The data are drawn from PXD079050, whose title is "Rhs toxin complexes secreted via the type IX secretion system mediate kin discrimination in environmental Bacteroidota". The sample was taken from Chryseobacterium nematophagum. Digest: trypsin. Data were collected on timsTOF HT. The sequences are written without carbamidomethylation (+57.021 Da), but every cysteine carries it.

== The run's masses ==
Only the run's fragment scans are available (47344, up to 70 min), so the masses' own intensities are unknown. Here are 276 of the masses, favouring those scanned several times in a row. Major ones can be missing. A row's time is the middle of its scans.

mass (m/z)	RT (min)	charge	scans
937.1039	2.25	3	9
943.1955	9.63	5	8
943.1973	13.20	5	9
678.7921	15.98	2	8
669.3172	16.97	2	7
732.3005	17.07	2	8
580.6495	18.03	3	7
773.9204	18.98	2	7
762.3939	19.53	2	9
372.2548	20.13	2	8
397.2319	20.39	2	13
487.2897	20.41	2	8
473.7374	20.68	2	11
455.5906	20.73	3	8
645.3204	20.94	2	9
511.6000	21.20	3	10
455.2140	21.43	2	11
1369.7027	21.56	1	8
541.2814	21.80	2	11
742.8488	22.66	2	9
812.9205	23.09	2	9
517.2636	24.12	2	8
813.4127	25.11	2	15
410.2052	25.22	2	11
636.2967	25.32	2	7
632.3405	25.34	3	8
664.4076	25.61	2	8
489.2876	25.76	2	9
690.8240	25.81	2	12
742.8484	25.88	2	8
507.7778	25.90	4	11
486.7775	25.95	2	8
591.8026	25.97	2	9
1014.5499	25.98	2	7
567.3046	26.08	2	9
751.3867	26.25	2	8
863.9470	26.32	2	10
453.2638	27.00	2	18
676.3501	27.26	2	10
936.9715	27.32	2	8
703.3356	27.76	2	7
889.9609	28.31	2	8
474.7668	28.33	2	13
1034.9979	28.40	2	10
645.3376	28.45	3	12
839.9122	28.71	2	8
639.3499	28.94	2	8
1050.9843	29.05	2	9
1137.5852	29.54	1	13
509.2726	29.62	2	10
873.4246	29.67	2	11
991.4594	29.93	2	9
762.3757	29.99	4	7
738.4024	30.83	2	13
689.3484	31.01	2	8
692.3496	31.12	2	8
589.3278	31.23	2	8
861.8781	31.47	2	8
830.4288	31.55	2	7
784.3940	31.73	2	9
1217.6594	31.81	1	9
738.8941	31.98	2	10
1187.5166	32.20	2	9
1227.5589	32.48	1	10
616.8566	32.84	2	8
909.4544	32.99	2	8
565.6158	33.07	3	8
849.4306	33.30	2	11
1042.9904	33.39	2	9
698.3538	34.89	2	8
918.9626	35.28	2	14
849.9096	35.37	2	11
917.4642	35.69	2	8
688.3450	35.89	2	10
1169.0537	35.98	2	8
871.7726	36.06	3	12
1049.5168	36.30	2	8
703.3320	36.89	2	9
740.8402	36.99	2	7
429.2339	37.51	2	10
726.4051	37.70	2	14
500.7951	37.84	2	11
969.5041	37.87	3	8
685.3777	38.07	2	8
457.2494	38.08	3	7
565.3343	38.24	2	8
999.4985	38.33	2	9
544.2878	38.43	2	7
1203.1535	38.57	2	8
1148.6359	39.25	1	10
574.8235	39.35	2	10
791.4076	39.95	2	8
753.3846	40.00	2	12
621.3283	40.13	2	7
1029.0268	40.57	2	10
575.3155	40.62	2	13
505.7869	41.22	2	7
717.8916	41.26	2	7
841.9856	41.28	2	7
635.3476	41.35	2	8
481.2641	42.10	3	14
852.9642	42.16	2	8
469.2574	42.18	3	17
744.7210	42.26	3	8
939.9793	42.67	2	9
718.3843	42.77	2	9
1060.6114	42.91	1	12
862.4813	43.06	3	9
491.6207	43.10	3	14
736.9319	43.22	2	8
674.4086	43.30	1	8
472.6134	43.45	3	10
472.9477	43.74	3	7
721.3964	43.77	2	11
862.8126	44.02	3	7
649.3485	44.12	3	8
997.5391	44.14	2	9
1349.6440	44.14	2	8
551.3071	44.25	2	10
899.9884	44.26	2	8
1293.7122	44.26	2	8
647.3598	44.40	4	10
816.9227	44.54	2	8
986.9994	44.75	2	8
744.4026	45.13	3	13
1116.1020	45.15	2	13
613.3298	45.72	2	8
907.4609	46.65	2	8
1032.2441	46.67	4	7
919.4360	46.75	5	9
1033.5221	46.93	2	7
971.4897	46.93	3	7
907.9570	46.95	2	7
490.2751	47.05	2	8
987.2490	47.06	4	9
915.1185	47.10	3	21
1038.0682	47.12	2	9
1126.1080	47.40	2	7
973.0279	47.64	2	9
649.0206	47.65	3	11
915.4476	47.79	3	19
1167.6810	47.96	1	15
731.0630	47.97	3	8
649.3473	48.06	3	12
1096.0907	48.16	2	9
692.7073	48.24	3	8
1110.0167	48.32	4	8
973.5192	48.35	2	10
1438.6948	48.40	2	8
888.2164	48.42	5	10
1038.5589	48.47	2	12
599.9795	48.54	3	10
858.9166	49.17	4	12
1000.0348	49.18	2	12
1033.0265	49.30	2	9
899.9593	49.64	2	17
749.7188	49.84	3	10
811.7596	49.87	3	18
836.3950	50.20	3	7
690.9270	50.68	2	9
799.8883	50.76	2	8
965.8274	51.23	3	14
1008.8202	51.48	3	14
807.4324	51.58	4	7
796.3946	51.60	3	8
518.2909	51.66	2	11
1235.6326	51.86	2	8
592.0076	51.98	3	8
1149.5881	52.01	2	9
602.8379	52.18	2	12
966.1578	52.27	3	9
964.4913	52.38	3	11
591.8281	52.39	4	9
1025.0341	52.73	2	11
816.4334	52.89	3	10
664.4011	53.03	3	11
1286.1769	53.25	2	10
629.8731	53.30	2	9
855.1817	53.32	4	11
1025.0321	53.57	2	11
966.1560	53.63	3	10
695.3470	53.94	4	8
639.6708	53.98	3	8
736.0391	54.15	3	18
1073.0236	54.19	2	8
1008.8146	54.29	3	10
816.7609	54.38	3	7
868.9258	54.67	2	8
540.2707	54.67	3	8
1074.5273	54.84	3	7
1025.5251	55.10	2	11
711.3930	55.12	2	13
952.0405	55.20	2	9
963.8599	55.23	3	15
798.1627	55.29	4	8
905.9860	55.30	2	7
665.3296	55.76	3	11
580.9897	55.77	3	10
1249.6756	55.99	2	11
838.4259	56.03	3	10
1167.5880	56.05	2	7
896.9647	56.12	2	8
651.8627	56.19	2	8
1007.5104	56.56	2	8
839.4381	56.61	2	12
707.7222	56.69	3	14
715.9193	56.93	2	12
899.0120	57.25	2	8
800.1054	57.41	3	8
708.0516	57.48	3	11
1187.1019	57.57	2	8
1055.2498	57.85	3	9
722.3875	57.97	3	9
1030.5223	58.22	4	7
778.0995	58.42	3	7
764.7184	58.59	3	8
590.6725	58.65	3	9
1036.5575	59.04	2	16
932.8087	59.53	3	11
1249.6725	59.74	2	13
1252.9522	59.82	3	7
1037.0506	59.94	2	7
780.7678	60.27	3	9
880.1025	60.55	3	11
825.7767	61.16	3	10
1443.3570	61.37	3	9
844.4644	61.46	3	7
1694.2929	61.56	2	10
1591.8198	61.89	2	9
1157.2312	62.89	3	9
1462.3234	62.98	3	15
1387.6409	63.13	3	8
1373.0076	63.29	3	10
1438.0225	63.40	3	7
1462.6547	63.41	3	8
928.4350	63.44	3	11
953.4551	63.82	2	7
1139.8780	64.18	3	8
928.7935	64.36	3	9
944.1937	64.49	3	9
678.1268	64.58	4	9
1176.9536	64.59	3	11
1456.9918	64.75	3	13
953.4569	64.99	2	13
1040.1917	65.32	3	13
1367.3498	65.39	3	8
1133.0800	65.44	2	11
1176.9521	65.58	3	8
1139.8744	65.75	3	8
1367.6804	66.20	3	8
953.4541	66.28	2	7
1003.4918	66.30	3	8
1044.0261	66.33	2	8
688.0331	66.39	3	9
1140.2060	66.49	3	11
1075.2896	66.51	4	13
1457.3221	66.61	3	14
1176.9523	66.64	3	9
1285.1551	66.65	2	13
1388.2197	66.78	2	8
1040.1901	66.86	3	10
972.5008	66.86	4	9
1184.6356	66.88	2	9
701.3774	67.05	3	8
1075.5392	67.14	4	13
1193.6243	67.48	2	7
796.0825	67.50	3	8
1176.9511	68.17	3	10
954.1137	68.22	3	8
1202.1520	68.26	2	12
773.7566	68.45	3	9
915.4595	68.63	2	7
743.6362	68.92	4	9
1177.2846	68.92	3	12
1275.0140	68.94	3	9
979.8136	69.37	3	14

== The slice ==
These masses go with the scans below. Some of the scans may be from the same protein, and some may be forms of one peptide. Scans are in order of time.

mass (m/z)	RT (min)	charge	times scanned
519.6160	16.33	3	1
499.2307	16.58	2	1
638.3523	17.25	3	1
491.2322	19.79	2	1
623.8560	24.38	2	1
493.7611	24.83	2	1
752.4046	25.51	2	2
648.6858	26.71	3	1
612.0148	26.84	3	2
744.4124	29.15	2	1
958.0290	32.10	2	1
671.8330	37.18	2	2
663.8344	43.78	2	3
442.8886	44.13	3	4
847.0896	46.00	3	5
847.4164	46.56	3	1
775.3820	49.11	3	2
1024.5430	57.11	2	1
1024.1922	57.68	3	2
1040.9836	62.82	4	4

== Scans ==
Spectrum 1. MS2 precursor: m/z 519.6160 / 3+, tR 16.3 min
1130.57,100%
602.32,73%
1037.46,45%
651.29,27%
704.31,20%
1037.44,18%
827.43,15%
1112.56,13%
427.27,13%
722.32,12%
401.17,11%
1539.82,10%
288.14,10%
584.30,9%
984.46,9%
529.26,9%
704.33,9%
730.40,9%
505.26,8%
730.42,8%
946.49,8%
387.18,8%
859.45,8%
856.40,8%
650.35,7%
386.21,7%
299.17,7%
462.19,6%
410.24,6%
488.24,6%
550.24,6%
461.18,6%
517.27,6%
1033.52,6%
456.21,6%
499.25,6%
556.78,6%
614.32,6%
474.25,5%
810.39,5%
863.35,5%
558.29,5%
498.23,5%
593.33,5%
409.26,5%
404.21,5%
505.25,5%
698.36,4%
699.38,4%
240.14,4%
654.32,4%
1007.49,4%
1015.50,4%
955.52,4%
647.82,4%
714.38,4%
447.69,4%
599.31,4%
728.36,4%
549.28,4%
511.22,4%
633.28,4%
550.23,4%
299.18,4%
Assignment: KQAVPSSEKPTEQK
ID confidence: confident
Assignments: y3 +EQK (404.21) | y4 +T (505.26) | y5 +P (602.32) | y6 +K (730.40) | y7 +E (859.45) | y8 +S (946.49) | y9 +S (1033.52) | y10 +P (1130.57) | b4 (427.27) | b8 (827.43) | b9 +K (955.52) | y3-H2O (386.21) | y4-NH3 (488.24) | y5-H2O (584.30) | y9-H2O (1015.50) | y10-H2O (1112.56) | y10-H2O++ (556.78) | b2-NH3 (240.14) | b4-H2O (409.26) | b4-NH3 (410.24) | b6-H2O (593.33) | int QAV (299.17) | int PSSE (401.17) | int PTEQ (456.21) | int PSSEK (529.26)

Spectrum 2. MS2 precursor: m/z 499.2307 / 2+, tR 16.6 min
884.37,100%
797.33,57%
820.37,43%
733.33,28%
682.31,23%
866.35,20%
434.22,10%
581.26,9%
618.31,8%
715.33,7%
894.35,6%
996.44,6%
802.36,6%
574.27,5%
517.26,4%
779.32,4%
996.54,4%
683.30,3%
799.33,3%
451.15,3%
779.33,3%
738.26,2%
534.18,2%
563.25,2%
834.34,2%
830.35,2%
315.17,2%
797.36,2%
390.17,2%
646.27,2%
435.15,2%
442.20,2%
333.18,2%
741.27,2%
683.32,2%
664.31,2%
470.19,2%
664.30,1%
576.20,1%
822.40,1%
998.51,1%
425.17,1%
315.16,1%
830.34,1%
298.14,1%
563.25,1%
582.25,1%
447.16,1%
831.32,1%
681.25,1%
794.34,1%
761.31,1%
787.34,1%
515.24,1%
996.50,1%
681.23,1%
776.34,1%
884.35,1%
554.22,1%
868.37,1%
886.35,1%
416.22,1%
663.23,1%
Assignment: LSDTM(+15.99)TEGK
ID confidence: confident
Assignments: y3 +EGK (333.18) | y4 +T (434.22) | y5 +M(+15.99) (581.26) | y6 +T (682.31) | y7 +D (797.33) | y8 +S (884.37) | y3-H2O (315.17) | y4-H2O (416.22) | y5-CH4SO (517.26) | y5-H2O (563.25) | y6-CH4SO (618.31) | y6-H2O (664.30) | y7-CH4SO (733.33) | y7-H2O (779.33) | y7-H2O++ (390.17) | y8-CH4SO (820.37) | y8-H2O (866.35) | b3-H2O (298.14) | b8-CH4SO (787.34) | int M(+15.99)TEG (435.15) | int SDTM(+15.99) (451.15)

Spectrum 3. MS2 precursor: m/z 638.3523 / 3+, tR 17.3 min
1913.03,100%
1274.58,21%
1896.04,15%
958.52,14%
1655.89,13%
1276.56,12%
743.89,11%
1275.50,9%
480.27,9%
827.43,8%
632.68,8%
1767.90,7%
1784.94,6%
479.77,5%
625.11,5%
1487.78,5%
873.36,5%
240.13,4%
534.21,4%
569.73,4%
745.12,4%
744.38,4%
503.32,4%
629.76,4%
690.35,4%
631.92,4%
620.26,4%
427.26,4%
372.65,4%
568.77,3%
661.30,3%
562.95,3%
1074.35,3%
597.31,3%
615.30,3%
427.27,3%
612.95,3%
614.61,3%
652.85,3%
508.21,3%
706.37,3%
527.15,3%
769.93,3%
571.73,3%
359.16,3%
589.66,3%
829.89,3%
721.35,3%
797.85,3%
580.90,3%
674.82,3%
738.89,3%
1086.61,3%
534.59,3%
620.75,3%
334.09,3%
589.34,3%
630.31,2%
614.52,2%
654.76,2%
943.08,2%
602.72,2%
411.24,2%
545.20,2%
Relative to scan 1, this peptide measures about 356.21 Da heavier. Recurring here: that scan's b4 and b8. Moved by the same mass: that scan's y5 to 958.52 (y8 here), y6 to 1086.61 (y9 here).
Assignment: KQAVPSSEKPTEQKVEK
ID confidence: probable
Assignments: y4 (503.32) | y8 (958.52) | y8++ (479.77) | y9 +K (1086.61) | y13++ (743.89) | y16 +QAV (1784.94) | b4 (427.27) | b8 (827.43) | b14++ (769.93) | y16-NH3 (1767.90) | b2-NH3 (240.13) | precursor-NH3+++ (632.68)

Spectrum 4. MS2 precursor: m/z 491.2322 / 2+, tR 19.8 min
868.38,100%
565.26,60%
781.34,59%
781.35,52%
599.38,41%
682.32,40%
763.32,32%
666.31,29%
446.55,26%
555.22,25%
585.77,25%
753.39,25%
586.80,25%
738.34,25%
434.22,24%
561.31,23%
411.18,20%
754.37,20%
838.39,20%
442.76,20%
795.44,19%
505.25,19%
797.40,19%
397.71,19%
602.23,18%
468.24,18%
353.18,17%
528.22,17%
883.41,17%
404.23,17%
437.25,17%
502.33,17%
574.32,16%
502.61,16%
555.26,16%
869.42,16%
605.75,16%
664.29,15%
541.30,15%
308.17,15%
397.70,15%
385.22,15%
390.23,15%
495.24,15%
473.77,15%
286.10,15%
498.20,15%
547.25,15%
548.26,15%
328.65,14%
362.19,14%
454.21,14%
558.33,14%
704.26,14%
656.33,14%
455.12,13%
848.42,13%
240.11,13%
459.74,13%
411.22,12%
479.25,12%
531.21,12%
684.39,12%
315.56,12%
Compared with scan 2, this peptide measures about 16.00 Da lighter. The peaks in common include that scan's y4. Shifted by that mass: scan 2's y5 to 565.26, y6 to 666.31, y7 to 781.34, y8 to 868.38.
Assignment: LSDTMTEGK
ID confidence: confident
Assignments: y4 (434.22) | y5 +M (565.26) | y6 +T (666.31) | y7 +D (781.34) | y8 +S (868.38) | y5-H2O (547.25)

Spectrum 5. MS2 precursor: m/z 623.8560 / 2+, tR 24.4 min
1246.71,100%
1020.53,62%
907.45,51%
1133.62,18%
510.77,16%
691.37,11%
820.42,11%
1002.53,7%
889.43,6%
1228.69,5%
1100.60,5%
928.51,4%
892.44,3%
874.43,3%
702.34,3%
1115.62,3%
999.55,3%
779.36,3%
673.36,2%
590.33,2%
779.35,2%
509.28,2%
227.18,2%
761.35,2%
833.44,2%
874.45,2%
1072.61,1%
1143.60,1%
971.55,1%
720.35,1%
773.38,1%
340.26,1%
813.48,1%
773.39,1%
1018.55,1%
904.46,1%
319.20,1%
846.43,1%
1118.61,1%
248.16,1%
Assignment: LILSETRDATK
ID confidence: confident
Assignments: y2 +TK (248.16) | y3 +A (319.20) | y5 +RD (590.33) | y6 +T (691.37) | y7 +E (820.42) | y8 +S (907.45) | y9 +L (1020.53) | y9++ (510.77) | y10 +I (1133.62) | b2 +LI (227.18) | b3 +L (340.26) | b7 (813.48) | b8 +D (928.51) | b9 +A (999.55) | b10 +T (1100.60) | y6-H2O (673.36) | y9-H2O (1002.53) | y10-H2O (1115.62) | a9 (971.55) | a10 (1072.61) | precursor (1246.71)

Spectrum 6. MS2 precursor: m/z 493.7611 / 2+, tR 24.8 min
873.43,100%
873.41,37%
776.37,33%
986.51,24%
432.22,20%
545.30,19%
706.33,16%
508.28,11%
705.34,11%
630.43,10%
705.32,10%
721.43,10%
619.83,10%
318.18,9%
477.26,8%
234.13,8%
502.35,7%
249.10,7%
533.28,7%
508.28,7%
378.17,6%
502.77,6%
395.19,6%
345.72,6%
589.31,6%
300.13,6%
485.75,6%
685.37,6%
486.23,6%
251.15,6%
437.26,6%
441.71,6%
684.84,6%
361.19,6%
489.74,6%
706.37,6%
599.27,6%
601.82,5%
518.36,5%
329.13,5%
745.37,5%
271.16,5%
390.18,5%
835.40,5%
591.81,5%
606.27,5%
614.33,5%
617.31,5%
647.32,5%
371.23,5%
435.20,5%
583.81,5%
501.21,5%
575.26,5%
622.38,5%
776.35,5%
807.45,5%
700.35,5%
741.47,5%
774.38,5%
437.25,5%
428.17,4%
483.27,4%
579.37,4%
Assignment: not identified

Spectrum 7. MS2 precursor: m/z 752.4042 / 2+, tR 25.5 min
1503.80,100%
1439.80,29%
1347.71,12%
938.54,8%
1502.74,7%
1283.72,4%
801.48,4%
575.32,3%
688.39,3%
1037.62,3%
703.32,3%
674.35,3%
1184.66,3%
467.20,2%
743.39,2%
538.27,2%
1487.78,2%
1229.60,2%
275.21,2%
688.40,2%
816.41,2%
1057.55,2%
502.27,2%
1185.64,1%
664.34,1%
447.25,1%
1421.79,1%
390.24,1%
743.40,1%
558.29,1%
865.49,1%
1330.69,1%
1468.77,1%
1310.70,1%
Assignment: GVYM(+15.99)VHIIQGDKK
ID confidence: confident
Assignments: y2 +KK (275.21) | y3 +D (390.24) | y4 +G (447.25) | y5 +Q (575.32) | y6 +I (688.40) | y7 +I (801.48) | y8 +H (938.54) | y9 +V (1037.62) | y10 +M(+15.99) (1184.66) | y11 +Y (1347.71) | y11++ (674.35) | b4 (467.20) | b6 +VH (703.32) | b7 +I (816.41) | b9 +IQ (1057.55) | b11 +GD (1229.60) | y5-NH3 (558.29) | y11-CH4SO (1283.72) | y11-NH3 (1330.69) | b5-CH4SO (502.27) | b8-CH4SO (865.49) | precursor-H2O++ (743.40) | precursor (1503.80)

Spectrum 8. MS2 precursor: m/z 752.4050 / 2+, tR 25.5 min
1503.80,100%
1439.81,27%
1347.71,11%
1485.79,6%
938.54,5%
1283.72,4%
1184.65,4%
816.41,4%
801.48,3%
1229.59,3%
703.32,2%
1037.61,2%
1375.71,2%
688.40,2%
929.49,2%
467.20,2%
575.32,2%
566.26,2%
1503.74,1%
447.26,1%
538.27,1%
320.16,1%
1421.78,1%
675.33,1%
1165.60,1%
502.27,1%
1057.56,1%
The same precursor as scan 7 and at about the same time. Recurring here: that scan's y4, y5, y6, y7, y8, y9, y10 and y11.
Assignment: GVYM(+15.99)VHIIQGDKK
ID confidence: confident
Assignments: y4 (447.26) | y5 +Q (575.32) | y6 +I (688.40) | y7 +I (801.48) | y8 +H (938.54) | y9 +V (1037.61) | y10 +M(+15.99) (1184.65) | y11 +Y (1347.71) | b3 +GVY (320.16) | b4 +M(+15.99) (467.20) | b5 +V (566.26) | b6 +H (703.32) | b7 +I (816.41) | b8 +I (929.49) | b9 +Q (1057.56) | b11 +GD (1229.59) | y11-CH4SO (1283.72) | b5-CH4SO (502.27) | b11-CH4SO (1165.60) | a5 (538.27) | a6 (675.33) | precursor (1503.80)

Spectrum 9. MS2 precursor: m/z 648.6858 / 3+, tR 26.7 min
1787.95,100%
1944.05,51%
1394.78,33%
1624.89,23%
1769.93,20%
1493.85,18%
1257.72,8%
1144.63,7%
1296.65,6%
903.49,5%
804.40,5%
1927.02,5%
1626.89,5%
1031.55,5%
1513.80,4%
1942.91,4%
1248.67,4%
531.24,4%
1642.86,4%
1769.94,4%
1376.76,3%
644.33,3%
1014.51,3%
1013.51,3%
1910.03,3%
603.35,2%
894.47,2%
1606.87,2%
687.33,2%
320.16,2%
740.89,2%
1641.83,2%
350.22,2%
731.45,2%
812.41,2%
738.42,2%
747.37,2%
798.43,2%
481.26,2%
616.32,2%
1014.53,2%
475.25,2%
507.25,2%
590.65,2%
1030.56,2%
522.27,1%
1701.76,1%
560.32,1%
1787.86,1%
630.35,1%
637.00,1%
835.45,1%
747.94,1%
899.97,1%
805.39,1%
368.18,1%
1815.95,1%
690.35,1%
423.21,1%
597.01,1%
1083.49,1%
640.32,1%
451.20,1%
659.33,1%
Relative to scan 8, the neutral mass is about 440.24 Da heavier. The peaks in common include scan 8's b3. Shifted by that mass: that scan's y10 to 1624.89 (y14 here), y11 to 1787.95 (y15 here).
Assignment: GVYMVHIIQGDKKQAEK
ID confidence: confident
Assignments: y4 (475.25) | y5 +K (603.35) | y6 +K (731.45) | y8 +GD (903.49) | y9 +Q (1031.55) | y10 +I (1144.63) | y11 +I (1257.72) | y12 +H (1394.78) | y13 +V (1493.85) | y14 +M (1624.89) | y15 +Y (1787.95) | y15++ (894.47) | b3 +GVY (320.16) | b4 +M (451.20) | b6 +VH (687.33) | y9-NH3 (1014.53) | y12-H2O (1376.76) | y13-H2O++ (738.42) | y14-H2O (1606.87) | y15-H2O (1769.93) | a6 (659.33) | precursor (1944.05) | int VHI (350.22) | int MVH (368.18) | int MVHI (481.26) | int YMVH (531.24)

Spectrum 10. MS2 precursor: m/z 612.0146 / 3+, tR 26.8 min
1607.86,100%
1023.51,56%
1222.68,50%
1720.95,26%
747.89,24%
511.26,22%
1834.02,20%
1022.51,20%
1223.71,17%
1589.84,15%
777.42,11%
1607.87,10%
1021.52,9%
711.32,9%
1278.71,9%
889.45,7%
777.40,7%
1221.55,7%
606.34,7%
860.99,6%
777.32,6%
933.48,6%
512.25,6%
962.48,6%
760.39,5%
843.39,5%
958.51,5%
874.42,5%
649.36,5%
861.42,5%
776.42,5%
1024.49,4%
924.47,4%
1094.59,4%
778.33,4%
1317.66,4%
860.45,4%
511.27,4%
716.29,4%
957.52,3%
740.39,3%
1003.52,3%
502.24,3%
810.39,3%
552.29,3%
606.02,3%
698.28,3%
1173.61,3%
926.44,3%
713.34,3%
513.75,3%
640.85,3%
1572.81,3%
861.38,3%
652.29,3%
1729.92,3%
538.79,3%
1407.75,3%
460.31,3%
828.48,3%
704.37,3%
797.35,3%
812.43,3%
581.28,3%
Relative to scan 5, this peptide measures about 587.32 Da heavier. Shifted by that mass: scan 5's y6 to 1278.71 (y12 here), y7 to 1407.75 (y13 here), y9 to 1607.86 (y15 here), y10 to 1720.95 (y16 here).
Assignment: LILSETRDATKTAVSTK
ID confidence: probable
Assignments: y6 (606.34) | y12 (1278.71) | y13 +E (1407.75) | y13++ (704.37) | y14++ +S (747.89) | y15 +L (1607.86) | y16 +I (1720.95) | y16++ (860.99) | y15-H2O (1589.84) | precursor-H2O+++ (606.02)

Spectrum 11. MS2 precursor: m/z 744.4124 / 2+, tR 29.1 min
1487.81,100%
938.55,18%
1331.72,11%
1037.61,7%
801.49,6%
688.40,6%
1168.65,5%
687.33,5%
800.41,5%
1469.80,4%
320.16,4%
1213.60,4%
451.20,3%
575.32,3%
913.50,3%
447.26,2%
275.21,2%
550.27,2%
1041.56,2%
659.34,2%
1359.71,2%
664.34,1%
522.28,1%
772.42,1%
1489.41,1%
Against scan 7, the neutral mass is about 15.98 Da lighter. Shared peaks include that scan's y2, y4, y5, y6, y7, y8 and y9. Shifted by that mass: that scan's b4 to 451.20, b6 to 687.33, b7 to 800.41, b9 to 1041.56, b11 to 1213.60.
Assignment: GVYMVHIIQGDKK
ID confidence: confident
Assignments: y2 +KK (275.21) | y4 +GD (447.26) | y5 +Q (575.32) | y6 +I (688.40) | y7 +I (801.49) | y8 +H (938.55) | y9 +V (1037.61) | y10 +M (1168.65) | y11 +Y (1331.72) | b3 +GVY (320.16) | b4 +M (451.20) | b5 +V (550.27) | b6 +H (687.33) | b7 +I (800.41) | b8 +I (913.50) | b9 +Q (1041.56) | b11 +GD (1213.60) | a5 (522.28) | a6 (659.34) | a7 (772.42) | precursor (1487.81)

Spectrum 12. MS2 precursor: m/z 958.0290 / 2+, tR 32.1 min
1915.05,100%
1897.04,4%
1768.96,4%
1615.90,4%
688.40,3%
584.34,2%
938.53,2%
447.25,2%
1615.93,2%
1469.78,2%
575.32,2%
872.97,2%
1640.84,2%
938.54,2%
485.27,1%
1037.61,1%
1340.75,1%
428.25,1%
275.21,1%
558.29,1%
Relative to scan 11, this peptide measures about 427.23 Da heavier. The peaks in common include that scan's y2, y4, y5, y6, y8 and y9. Shifted by that mass: that scan's b8 to 1340.75 (b12 here), b11 to 1640.84 (b15 here).
Assignment: GLEKGVYMVHIIQGDKK
ID confidence: confident
Assignments: y2 +KK (275.21) | y4 +GD (447.25) | y5 +Q (575.32) | y6 +I (688.40) | y8 +HI (938.54) | y9 +V (1037.61) | y14 (1615.90) | y15++ +E (872.97) | b4 (428.25) | b5 +G (485.27) | b6 +V (584.34) | b12 (1340.75) | b15 +QGD (1640.84) | b16 +K (1768.96) | y5-NH3 (558.29) | y13-H2O (1469.78) | precursor (1915.05)

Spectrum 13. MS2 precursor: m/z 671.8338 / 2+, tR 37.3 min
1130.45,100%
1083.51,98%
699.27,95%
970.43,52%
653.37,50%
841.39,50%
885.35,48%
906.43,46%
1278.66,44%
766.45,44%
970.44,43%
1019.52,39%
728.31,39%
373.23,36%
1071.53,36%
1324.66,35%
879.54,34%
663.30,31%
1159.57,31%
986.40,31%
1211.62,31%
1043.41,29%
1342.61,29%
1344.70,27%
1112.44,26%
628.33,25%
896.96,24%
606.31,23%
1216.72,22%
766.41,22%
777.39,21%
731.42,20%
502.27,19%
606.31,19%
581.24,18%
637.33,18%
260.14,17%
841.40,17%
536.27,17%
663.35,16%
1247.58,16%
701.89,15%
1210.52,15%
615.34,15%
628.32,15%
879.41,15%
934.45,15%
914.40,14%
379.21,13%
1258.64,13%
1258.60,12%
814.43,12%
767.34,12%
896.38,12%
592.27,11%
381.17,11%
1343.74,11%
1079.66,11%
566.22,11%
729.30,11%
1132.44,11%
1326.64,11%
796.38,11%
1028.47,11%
Assignment: MKIELFDM(+15.99)SGR
ID confidence: confident
Assignments: y5 (581.24) | y6 +F (728.31) | y7 +L (841.39) | y8 +E (970.43) | y9 +I (1083.51) | y10 +K (1211.62) | y10++ (606.31) | b2 +MK (260.14) | b3 +I (373.23) | b4 +E (502.27) | b5 +L (615.34) | y7-CH4SO (777.39) | y8-CH4SO (906.43) | y9-CH4SO (1019.52)

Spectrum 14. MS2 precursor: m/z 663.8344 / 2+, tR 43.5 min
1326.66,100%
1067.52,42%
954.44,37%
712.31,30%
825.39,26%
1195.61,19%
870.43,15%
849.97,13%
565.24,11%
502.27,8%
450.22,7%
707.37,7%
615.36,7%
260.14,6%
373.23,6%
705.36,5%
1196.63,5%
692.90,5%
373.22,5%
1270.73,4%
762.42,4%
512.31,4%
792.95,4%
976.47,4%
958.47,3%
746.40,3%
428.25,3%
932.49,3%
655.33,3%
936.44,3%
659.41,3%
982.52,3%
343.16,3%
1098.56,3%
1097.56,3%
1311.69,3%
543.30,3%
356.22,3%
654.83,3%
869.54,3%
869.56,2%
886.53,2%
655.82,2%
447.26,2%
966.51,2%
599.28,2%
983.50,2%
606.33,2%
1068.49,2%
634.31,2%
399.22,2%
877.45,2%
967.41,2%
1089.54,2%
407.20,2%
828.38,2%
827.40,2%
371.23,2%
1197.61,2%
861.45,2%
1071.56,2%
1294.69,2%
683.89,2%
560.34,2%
Relative to scan 13, this peptide measures about 16.00 Da lighter. Shared peaks include scan 13's b2, b3, b4 and b5. Moved by the same mass: that scan's y5 to 565.24, y6 to 712.31, y7 to 825.39, y8 to 954.44, y9 to 1067.52.
Assignment: MKIELFDMSGR
ID confidence: confident
Assignments: y4 (450.22) | y5 +D (565.24) | y6 +F (712.31) | y7 +L (825.39) | y8 +E (954.44) | y9 +I (1067.52) | y10 +K (1195.61) | b2 +MK (260.14) | b3 +I (373.23) | b4 +E (502.27) | b5 +L (615.36) | b6 +F (762.42) | b7 +D (877.45) | y8-H2O (936.44) | precursor-H2O++ (654.83) | precursor-NH3++ (655.33) | precursor (1326.66) | int IEL (356.22) | int KIE (371.23)

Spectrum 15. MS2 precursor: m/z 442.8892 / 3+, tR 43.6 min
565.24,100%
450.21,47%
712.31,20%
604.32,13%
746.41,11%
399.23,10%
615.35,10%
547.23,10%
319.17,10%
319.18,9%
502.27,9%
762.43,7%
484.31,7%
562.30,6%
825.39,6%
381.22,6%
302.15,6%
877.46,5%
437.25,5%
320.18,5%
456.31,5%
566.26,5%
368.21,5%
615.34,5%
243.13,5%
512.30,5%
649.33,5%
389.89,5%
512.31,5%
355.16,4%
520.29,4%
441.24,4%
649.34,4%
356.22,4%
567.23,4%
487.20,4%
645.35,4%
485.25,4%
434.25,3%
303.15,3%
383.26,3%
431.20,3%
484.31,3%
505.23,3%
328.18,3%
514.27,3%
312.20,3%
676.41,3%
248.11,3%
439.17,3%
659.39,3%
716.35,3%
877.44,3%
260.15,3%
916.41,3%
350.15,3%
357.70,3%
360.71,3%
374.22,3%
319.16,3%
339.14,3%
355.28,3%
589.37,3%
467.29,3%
Same neutral mass as scan 14, in a different charge state and at about the same time. The peaks in common include scan 14's b4, b5, b6, b7, y4, y5, y6 and y7.
Assignment: MKIELFDMSGR
ID confidence: confident
Assignments: y3 +SGR (319.17) | y4 +M (450.21) | y5 +D (565.24) | y6 +F (712.31) | y7 +L (825.39) | b2 +MK (260.15) | b4 +IE (502.27) | b5 +L (615.35) | b6 +F (762.43) | b7 +D (877.44) | y3-NH3 (302.15) | y5-H2O (547.23) | b4-NH3 (485.25) | b4-NH3++ (243.13) | int KIEL (484.31)

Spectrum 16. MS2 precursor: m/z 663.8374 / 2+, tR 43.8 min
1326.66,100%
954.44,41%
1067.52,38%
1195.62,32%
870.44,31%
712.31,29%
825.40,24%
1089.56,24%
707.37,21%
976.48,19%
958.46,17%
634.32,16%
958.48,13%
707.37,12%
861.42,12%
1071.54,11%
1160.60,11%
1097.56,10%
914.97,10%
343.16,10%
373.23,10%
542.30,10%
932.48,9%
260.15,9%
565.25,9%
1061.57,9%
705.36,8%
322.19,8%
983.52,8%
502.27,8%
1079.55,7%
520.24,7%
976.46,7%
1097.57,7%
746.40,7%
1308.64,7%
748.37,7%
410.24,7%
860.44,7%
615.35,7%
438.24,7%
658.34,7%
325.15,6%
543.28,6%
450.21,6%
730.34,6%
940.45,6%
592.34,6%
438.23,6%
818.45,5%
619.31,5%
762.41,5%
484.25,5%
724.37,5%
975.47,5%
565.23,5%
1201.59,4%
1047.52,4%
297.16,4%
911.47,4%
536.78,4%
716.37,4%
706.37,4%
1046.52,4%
Same precursor as scan 14 and at about the same time. Shared peaks include that scan's b5, y4, y5, y6, y7, y8, y9 and y10.
Assignment: MKIELFDMSGR
ID confidence: confident
Assignments: y4 (450.21) | y5 +D (565.25) | y6 +F (712.31) | y7 +L (825.40) | y8 +E (954.44) | y9 +I (1067.52) | y10 +K (1195.62) | b2 +MK (260.15) | b3 +I (373.23) | b4 +E (502.27) | b5 +L (615.35) | precursor (1326.66)

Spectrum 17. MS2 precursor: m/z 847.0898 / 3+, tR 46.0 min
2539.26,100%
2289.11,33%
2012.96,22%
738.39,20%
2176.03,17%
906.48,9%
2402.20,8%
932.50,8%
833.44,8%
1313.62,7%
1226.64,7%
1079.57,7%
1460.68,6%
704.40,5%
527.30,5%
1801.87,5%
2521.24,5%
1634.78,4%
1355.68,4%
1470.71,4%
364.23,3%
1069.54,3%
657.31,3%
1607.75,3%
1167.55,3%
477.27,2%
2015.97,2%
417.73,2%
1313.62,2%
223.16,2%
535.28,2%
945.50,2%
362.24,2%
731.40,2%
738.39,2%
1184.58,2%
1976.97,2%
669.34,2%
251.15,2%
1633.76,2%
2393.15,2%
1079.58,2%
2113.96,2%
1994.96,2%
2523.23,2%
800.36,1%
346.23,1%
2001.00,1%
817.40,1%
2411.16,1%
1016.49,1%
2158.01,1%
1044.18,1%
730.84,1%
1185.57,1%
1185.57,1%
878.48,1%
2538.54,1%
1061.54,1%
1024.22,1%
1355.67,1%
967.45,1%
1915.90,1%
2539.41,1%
Assignment: HIIYPNPAYDEFFVENIDKSK
ID confidence: confident
Assignments: y3 +KSK (362.24) | y4 +D (477.27) | y6 +NI (704.40) | y7 +E (833.44) | y8 +V (932.50) | y9 +F (1079.57) | y10 +F (1226.64) | y11 +E (1355.68) | y12 +D (1470.71) | y13 +Y (1633.76) | y13++ (817.40) | y15 +PA (1801.87) | y16 +N (1915.90) | y17 +P (2012.96) | y18 +Y (2176.03) | y19 +I (2289.11) | y20 +I (2402.20) | b2 +HI (251.15) | b3 +I (364.23) | b4 +Y (527.30) | b6 +PN (738.39) | b8 +PA (906.48) | b9 +Y (1069.54) | b9++ (535.28) | b10 +D (1184.58) | b11 +E (1313.62) | b11++ (657.31) | b12 +F (1460.68) | b12++ (730.84) | b13 +F (1607.75) | b20 (2393.15) | y11-H2O++ (669.34) | y17-H2O (1994.96) | y18-H2O (2158.01) | b3-H2O (346.23) | b10-NH3 (1167.55) | a2 (223.16) | a8 (878.48) | precursor (2539.26)

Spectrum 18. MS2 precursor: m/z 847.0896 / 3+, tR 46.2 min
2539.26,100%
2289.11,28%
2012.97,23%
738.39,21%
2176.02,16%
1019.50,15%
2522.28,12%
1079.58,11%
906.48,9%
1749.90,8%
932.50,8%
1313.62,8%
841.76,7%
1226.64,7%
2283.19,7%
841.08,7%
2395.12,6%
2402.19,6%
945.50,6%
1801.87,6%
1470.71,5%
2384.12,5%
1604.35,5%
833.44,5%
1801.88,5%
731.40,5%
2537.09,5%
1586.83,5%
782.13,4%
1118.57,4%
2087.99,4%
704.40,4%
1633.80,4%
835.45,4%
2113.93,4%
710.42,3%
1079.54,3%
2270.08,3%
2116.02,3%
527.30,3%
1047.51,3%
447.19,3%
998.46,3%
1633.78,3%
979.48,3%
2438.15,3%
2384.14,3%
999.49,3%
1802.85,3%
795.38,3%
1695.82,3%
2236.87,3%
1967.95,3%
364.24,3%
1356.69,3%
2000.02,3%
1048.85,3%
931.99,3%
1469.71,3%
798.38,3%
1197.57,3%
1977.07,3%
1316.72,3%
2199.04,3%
The same precursor as scan 17 and at about the same time. The peaks in common include scan 17's y10, y12, y13, y15, y17, y18, y19 and y20.
Assignment: HIIYPNPAYDEFFVENIDKSK
ID confidence: confident
Assignments: y6 (704.40) | y7 +E (833.44) | y8 +V (932.50) | y9 +F (1079.58) | y10 +F (1226.64) | y12 +DE (1470.71) | y13 +Y (1633.78) | y15 +PA (1801.87) | y17 +PN (2012.97) | y18 +Y (2176.02) | y19 +I (2289.11) | y20 +I (2402.19) | b3 +HII (364.24) | b4 +Y (527.30) | b6 +PN (738.39) | b7 +P (835.45) | b8 +A (906.48) | b11 +YDE (1313.62) | y17-NH3++ (998.46) | b13-H2O++ (795.38) | precursor-H2O+++ (841.08) | precursor (2539.26) | int PAYD (447.19)

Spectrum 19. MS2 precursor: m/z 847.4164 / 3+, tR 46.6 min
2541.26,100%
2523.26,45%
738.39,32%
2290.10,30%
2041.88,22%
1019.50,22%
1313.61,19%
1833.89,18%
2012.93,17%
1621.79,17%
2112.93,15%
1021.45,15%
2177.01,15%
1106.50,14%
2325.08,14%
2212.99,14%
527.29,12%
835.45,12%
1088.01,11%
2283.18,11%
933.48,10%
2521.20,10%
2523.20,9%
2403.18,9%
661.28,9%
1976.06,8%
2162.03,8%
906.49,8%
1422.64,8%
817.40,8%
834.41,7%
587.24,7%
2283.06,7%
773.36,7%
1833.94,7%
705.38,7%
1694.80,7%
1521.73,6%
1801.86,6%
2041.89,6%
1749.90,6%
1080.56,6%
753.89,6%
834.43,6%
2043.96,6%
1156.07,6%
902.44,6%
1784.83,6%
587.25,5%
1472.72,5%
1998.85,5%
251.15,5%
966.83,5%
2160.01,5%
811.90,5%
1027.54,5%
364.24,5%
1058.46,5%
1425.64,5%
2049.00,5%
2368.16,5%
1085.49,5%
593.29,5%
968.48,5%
Against scan 17, the neutral mass is about 0.98 Da heavier. The peaks in common include scan 17's b2, b3, b4, b6, b8 and b11. Moved by the same mass: scan 17's y6 to 705.38, y7 to 834.41, y8 to 933.48, y9 to 1080.56, y18 to 2177.01.
Assignment: HIIYPNPAYDEFFVEN(+0.98)IDKSK
ID confidence: likely
Assignments: y6 (705.38) | y7 +E (834.41) | y8 +V (933.48) | y9 +F (1080.56) | y18 (2177.01) | y19 +I (2290.10) | y20 +I (2403.18) | b2 +HI (251.15) | b3 +I (364.24) | b4 +Y (527.29) | b6 +PN (738.39) | b7 +P (835.45) | b8 +A (906.49) | b11 +YDE (1313.61) | y7-NH3 (817.40) | y15-H2O (1784.83) | y18-NH3 (2160.01)

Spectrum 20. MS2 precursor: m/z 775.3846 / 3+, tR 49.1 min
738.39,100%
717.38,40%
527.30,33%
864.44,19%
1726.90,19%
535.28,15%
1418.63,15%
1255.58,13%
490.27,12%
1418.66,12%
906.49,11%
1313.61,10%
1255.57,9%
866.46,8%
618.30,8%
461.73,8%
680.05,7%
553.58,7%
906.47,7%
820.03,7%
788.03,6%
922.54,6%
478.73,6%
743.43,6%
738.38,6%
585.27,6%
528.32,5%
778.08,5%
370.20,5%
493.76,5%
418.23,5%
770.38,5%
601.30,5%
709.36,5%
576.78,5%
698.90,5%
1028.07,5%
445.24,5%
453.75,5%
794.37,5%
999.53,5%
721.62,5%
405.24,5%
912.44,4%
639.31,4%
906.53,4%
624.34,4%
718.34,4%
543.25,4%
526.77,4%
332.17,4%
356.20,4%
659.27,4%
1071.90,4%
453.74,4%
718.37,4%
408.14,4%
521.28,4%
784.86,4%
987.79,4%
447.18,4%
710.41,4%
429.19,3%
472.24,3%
Relative to scan 18, this peptide measures about 215.12 Da lighter. Shared peaks include scan 18's b4, b6, b8 and b11. Shifted by that mass: scan 18's y8 to 717.38 (y6 here), y12 to 1255.58 (y10 here), y13 to 1418.66 (y11 here).
Assignment: HIIYPNPAYDEFFVENIDK
ID confidence: confident
Assignments: y5 (618.30) | y6 +V (717.38) | y7 +F (864.44) | y10 +DEF (1255.58) | y11 +Y (1418.66) | b4 (527.30) | b5 +P (624.34) | b6 +N (738.39) | b7++ +P (418.23) | b8 +A (906.49) | b8++ (453.74) | b9++ +Y (535.28) | b11 +DE (1313.61) | y4-NH3 (472.24) | y13-H2O++ (784.86) | b8-NH3++ (445.24) | b9-NH3++ (526.77) | int PNPAY (543.25)

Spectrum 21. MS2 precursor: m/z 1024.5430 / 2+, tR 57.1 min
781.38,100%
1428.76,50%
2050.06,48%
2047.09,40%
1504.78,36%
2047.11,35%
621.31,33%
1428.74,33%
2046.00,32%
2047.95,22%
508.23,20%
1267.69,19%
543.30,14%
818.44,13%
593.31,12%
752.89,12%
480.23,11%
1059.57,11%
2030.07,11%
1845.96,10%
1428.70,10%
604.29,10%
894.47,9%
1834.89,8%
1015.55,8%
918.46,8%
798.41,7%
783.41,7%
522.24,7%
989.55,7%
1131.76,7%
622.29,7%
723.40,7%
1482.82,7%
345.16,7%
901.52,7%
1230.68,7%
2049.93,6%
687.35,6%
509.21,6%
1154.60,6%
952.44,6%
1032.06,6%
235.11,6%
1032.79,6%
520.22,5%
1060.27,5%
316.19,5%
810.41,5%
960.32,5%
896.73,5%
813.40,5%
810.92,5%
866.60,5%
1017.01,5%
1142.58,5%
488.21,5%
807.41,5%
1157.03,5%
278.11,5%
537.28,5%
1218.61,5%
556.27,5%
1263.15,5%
Assignment: TTLIDPTGNQLIPFENFK
ID confidence: probable
Assignments: y6 (781.38) | y7 +I (894.47) | y13 (1504.78) | y13++ (752.89) | y14++ +D (810.41) | y16 +LI (1845.96) | b3 +TTL (316.19) | b11 (1154.60) | b12 +I (1267.69) | y8-H2O (989.55) | int PFEN (488.21)

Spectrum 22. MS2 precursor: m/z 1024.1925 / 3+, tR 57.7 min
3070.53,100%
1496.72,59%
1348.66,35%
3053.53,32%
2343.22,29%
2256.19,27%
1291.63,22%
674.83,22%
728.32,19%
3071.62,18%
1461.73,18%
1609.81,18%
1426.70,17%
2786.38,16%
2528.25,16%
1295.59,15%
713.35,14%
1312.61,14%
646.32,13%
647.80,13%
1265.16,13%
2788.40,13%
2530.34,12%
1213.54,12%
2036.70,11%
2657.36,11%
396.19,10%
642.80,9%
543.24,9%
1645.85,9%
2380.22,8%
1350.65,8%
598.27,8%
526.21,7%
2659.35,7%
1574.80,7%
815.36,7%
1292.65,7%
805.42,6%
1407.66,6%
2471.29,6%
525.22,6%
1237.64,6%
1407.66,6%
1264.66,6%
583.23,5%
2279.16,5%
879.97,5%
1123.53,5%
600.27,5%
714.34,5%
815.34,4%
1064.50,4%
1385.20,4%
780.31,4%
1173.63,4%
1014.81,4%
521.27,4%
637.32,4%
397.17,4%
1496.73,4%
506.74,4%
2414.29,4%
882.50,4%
Assignment: QGVEEGGASPVDSVLAIIGPAGTDVSNMGSKK
ID confidence: probable
Assignments: y11 (1123.53) | y13 +PA (1291.63) | y13++ (646.32) | y14 +G (1348.66) | y14++ (674.83) | y15 +I (1461.73) | y16 +I (1574.80) | y17 +A (1645.85) | y18++ +L (879.97) | y23 (2256.19) | y24 +S (2343.22) | y25 +A (2414.29) | y26 +G (2471.29) | y27++ +G (1264.66) | y28 +E (2657.36) | y29 +E (2786.38) | b5 (543.24) | b6 +G (600.27) | b8 +GA (728.32) | b9 +S (815.36) | b13 (1213.54) | b14 +V (1312.61) | b16 +LA (1496.72) | b17 +I (1609.81) | y13-H2O++ (637.32) | y29-NH3++ (1385.20) | b4-H2O (396.19) | b4-NH3 (397.17) | b5-H2O (525.22) | b5-NH3 (526.21) | b6-NH3 (583.23) | b14-NH3 (1295.59) | b15-H2O (1407.66) | precursor (3070.53) | y27++ iso1 (1265.16)

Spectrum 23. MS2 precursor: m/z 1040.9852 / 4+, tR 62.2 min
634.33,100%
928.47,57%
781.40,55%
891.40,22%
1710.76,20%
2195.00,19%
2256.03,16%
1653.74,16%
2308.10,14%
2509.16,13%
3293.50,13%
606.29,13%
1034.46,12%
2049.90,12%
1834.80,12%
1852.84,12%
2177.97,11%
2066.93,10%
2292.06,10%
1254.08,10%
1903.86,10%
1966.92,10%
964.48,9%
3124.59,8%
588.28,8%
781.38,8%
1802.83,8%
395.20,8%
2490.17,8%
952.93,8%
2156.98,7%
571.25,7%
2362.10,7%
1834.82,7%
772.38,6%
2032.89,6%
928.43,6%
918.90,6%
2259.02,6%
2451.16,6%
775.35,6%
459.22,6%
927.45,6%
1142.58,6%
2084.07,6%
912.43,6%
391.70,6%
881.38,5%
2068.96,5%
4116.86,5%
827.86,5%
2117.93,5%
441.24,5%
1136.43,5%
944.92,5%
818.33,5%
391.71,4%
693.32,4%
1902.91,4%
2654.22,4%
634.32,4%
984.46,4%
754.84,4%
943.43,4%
Assignment: not identified
Some peaks fit a peptide that may have been co-isolated: SNVGTFSTGLDDPTNFGAALQYTCTNNGNTLFFPAAGYR, 4+, precursor 1040.73. Ions: y3 (395.20) | b6 (606.29) | y6 (634.33) | b7 (693.32) | y7 (781.40) | y8 (928.47) | b10 (964.48) | b16 (1653.74) | b17 (1710.76) | y16 (1802.83) | b19 (1852.84) | y18 (2066.93) | y19 (2195.00) | y20 (2308.10)

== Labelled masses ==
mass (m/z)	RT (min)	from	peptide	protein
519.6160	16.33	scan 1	KQAVPSSEKPTEQK	Dihydrolipoamide acetyltransferase component of pyruvate dehydrogenase complex (A0A3M7LB03)
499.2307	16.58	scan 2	LSDTM(+15.99)TEGK	Dihydrolipoamide acetyltransferase component of pyruvate dehydrogenase complex (A0A3M7LB03)
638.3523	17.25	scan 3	KQAVPSSEKPTEQKVEK	Dihydrolipoamide acetyltransferase component of pyruvate dehydrogenase complex (A0A3M7LB03)
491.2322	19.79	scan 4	LSDTMTEGK	Dihydrolipoamide acetyltransferase component of pyruvate dehydrogenase complex (A0A3M7LB03)
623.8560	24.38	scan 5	LILSETRDATK	T9SS C-terminal target domain-containing protein (A0A3M7L7E8)
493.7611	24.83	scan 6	unlabelled	-
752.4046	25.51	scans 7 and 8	GVYM(+15.99)VHIIQGDKK	T9SS C-terminal target domain-containing protein (A0A3M7L7E8)
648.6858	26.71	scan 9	GVYMVHIIQGDKKQAEK	T9SS C-terminal target domain-containing protein (A0A3M7L7E8)
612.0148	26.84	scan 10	LILSETRDATKTAVSTK	T9SS C-terminal target domain-containing protein (A0A3M7L7E8)
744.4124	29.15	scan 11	GVYMVHIIQGDKK	T9SS C-terminal target domain-containing protein (A0A3M7L7E8)
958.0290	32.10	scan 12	GLEKGVYMVHIIQGDKK	T9SS C-terminal target domain-containing protein (A0A3M7L7E8)
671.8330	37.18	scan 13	MKIELFDM(+15.99)SGR	T9SS C-terminal target domain-containing protein (A0A3M7L7E8)
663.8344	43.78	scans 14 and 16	MKIELFDMSGR	T9SS C-terminal target domain-containing protein (A0A3M7L7E8)
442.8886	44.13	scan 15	MKIELFDMSGR	T9SS C-terminal target domain-containing protein (A0A3M7L7E8)
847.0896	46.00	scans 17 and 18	HIIYPNPAYDEFFVENIDKSK	T9SS C-terminal target domain-containing protein (A0A3M7L7E8)
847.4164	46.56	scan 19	HIIYPNPAYDEFFVEN(+0.98)IDKSK (uncertain)	T9SS C-terminal target domain-containing protein (A0A3M7L7E8), if the peptide is right
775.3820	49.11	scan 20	HIIYPNPAYDEFFVENIDK	T9SS C-terminal target domain-containing protein (A0A3M7L7E8)
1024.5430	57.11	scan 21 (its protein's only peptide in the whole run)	TTLIDPTGNQLIPFENFK	WG repeat-containing protein (A0A3M7LFD6) (rests on one peptide)
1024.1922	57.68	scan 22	QGVEEGGASPVDSVLAIIGPAGTDVSNMGSKK	Dihydrolipoamide acetyltransferase component of pyruvate dehydrogenase complex (A0A3M7LB03)
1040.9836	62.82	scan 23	unlabelled	-

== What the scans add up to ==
- Scans 1, 2, 3, 4 and 22: 4 peptides of Dihydrolipoamide acetyltransferase component of pyruvate dehydrogenase complex (D1632_10155, A0A3M7LB03). These scans cover residues 10-18 and 183-230 of its 531 residues.
- Scans 5, 7, 8, 9, 10, 11, 12, 13, 14, 15, 16, 17, 18 and 20: 8 peptides of T9SS C-terminal target domain-containing protein (D1632_13800, A0A3M7L7E8). These scans cover residues 357-377 and 380-428 of its 432 residues. Scan 19 may belong here too.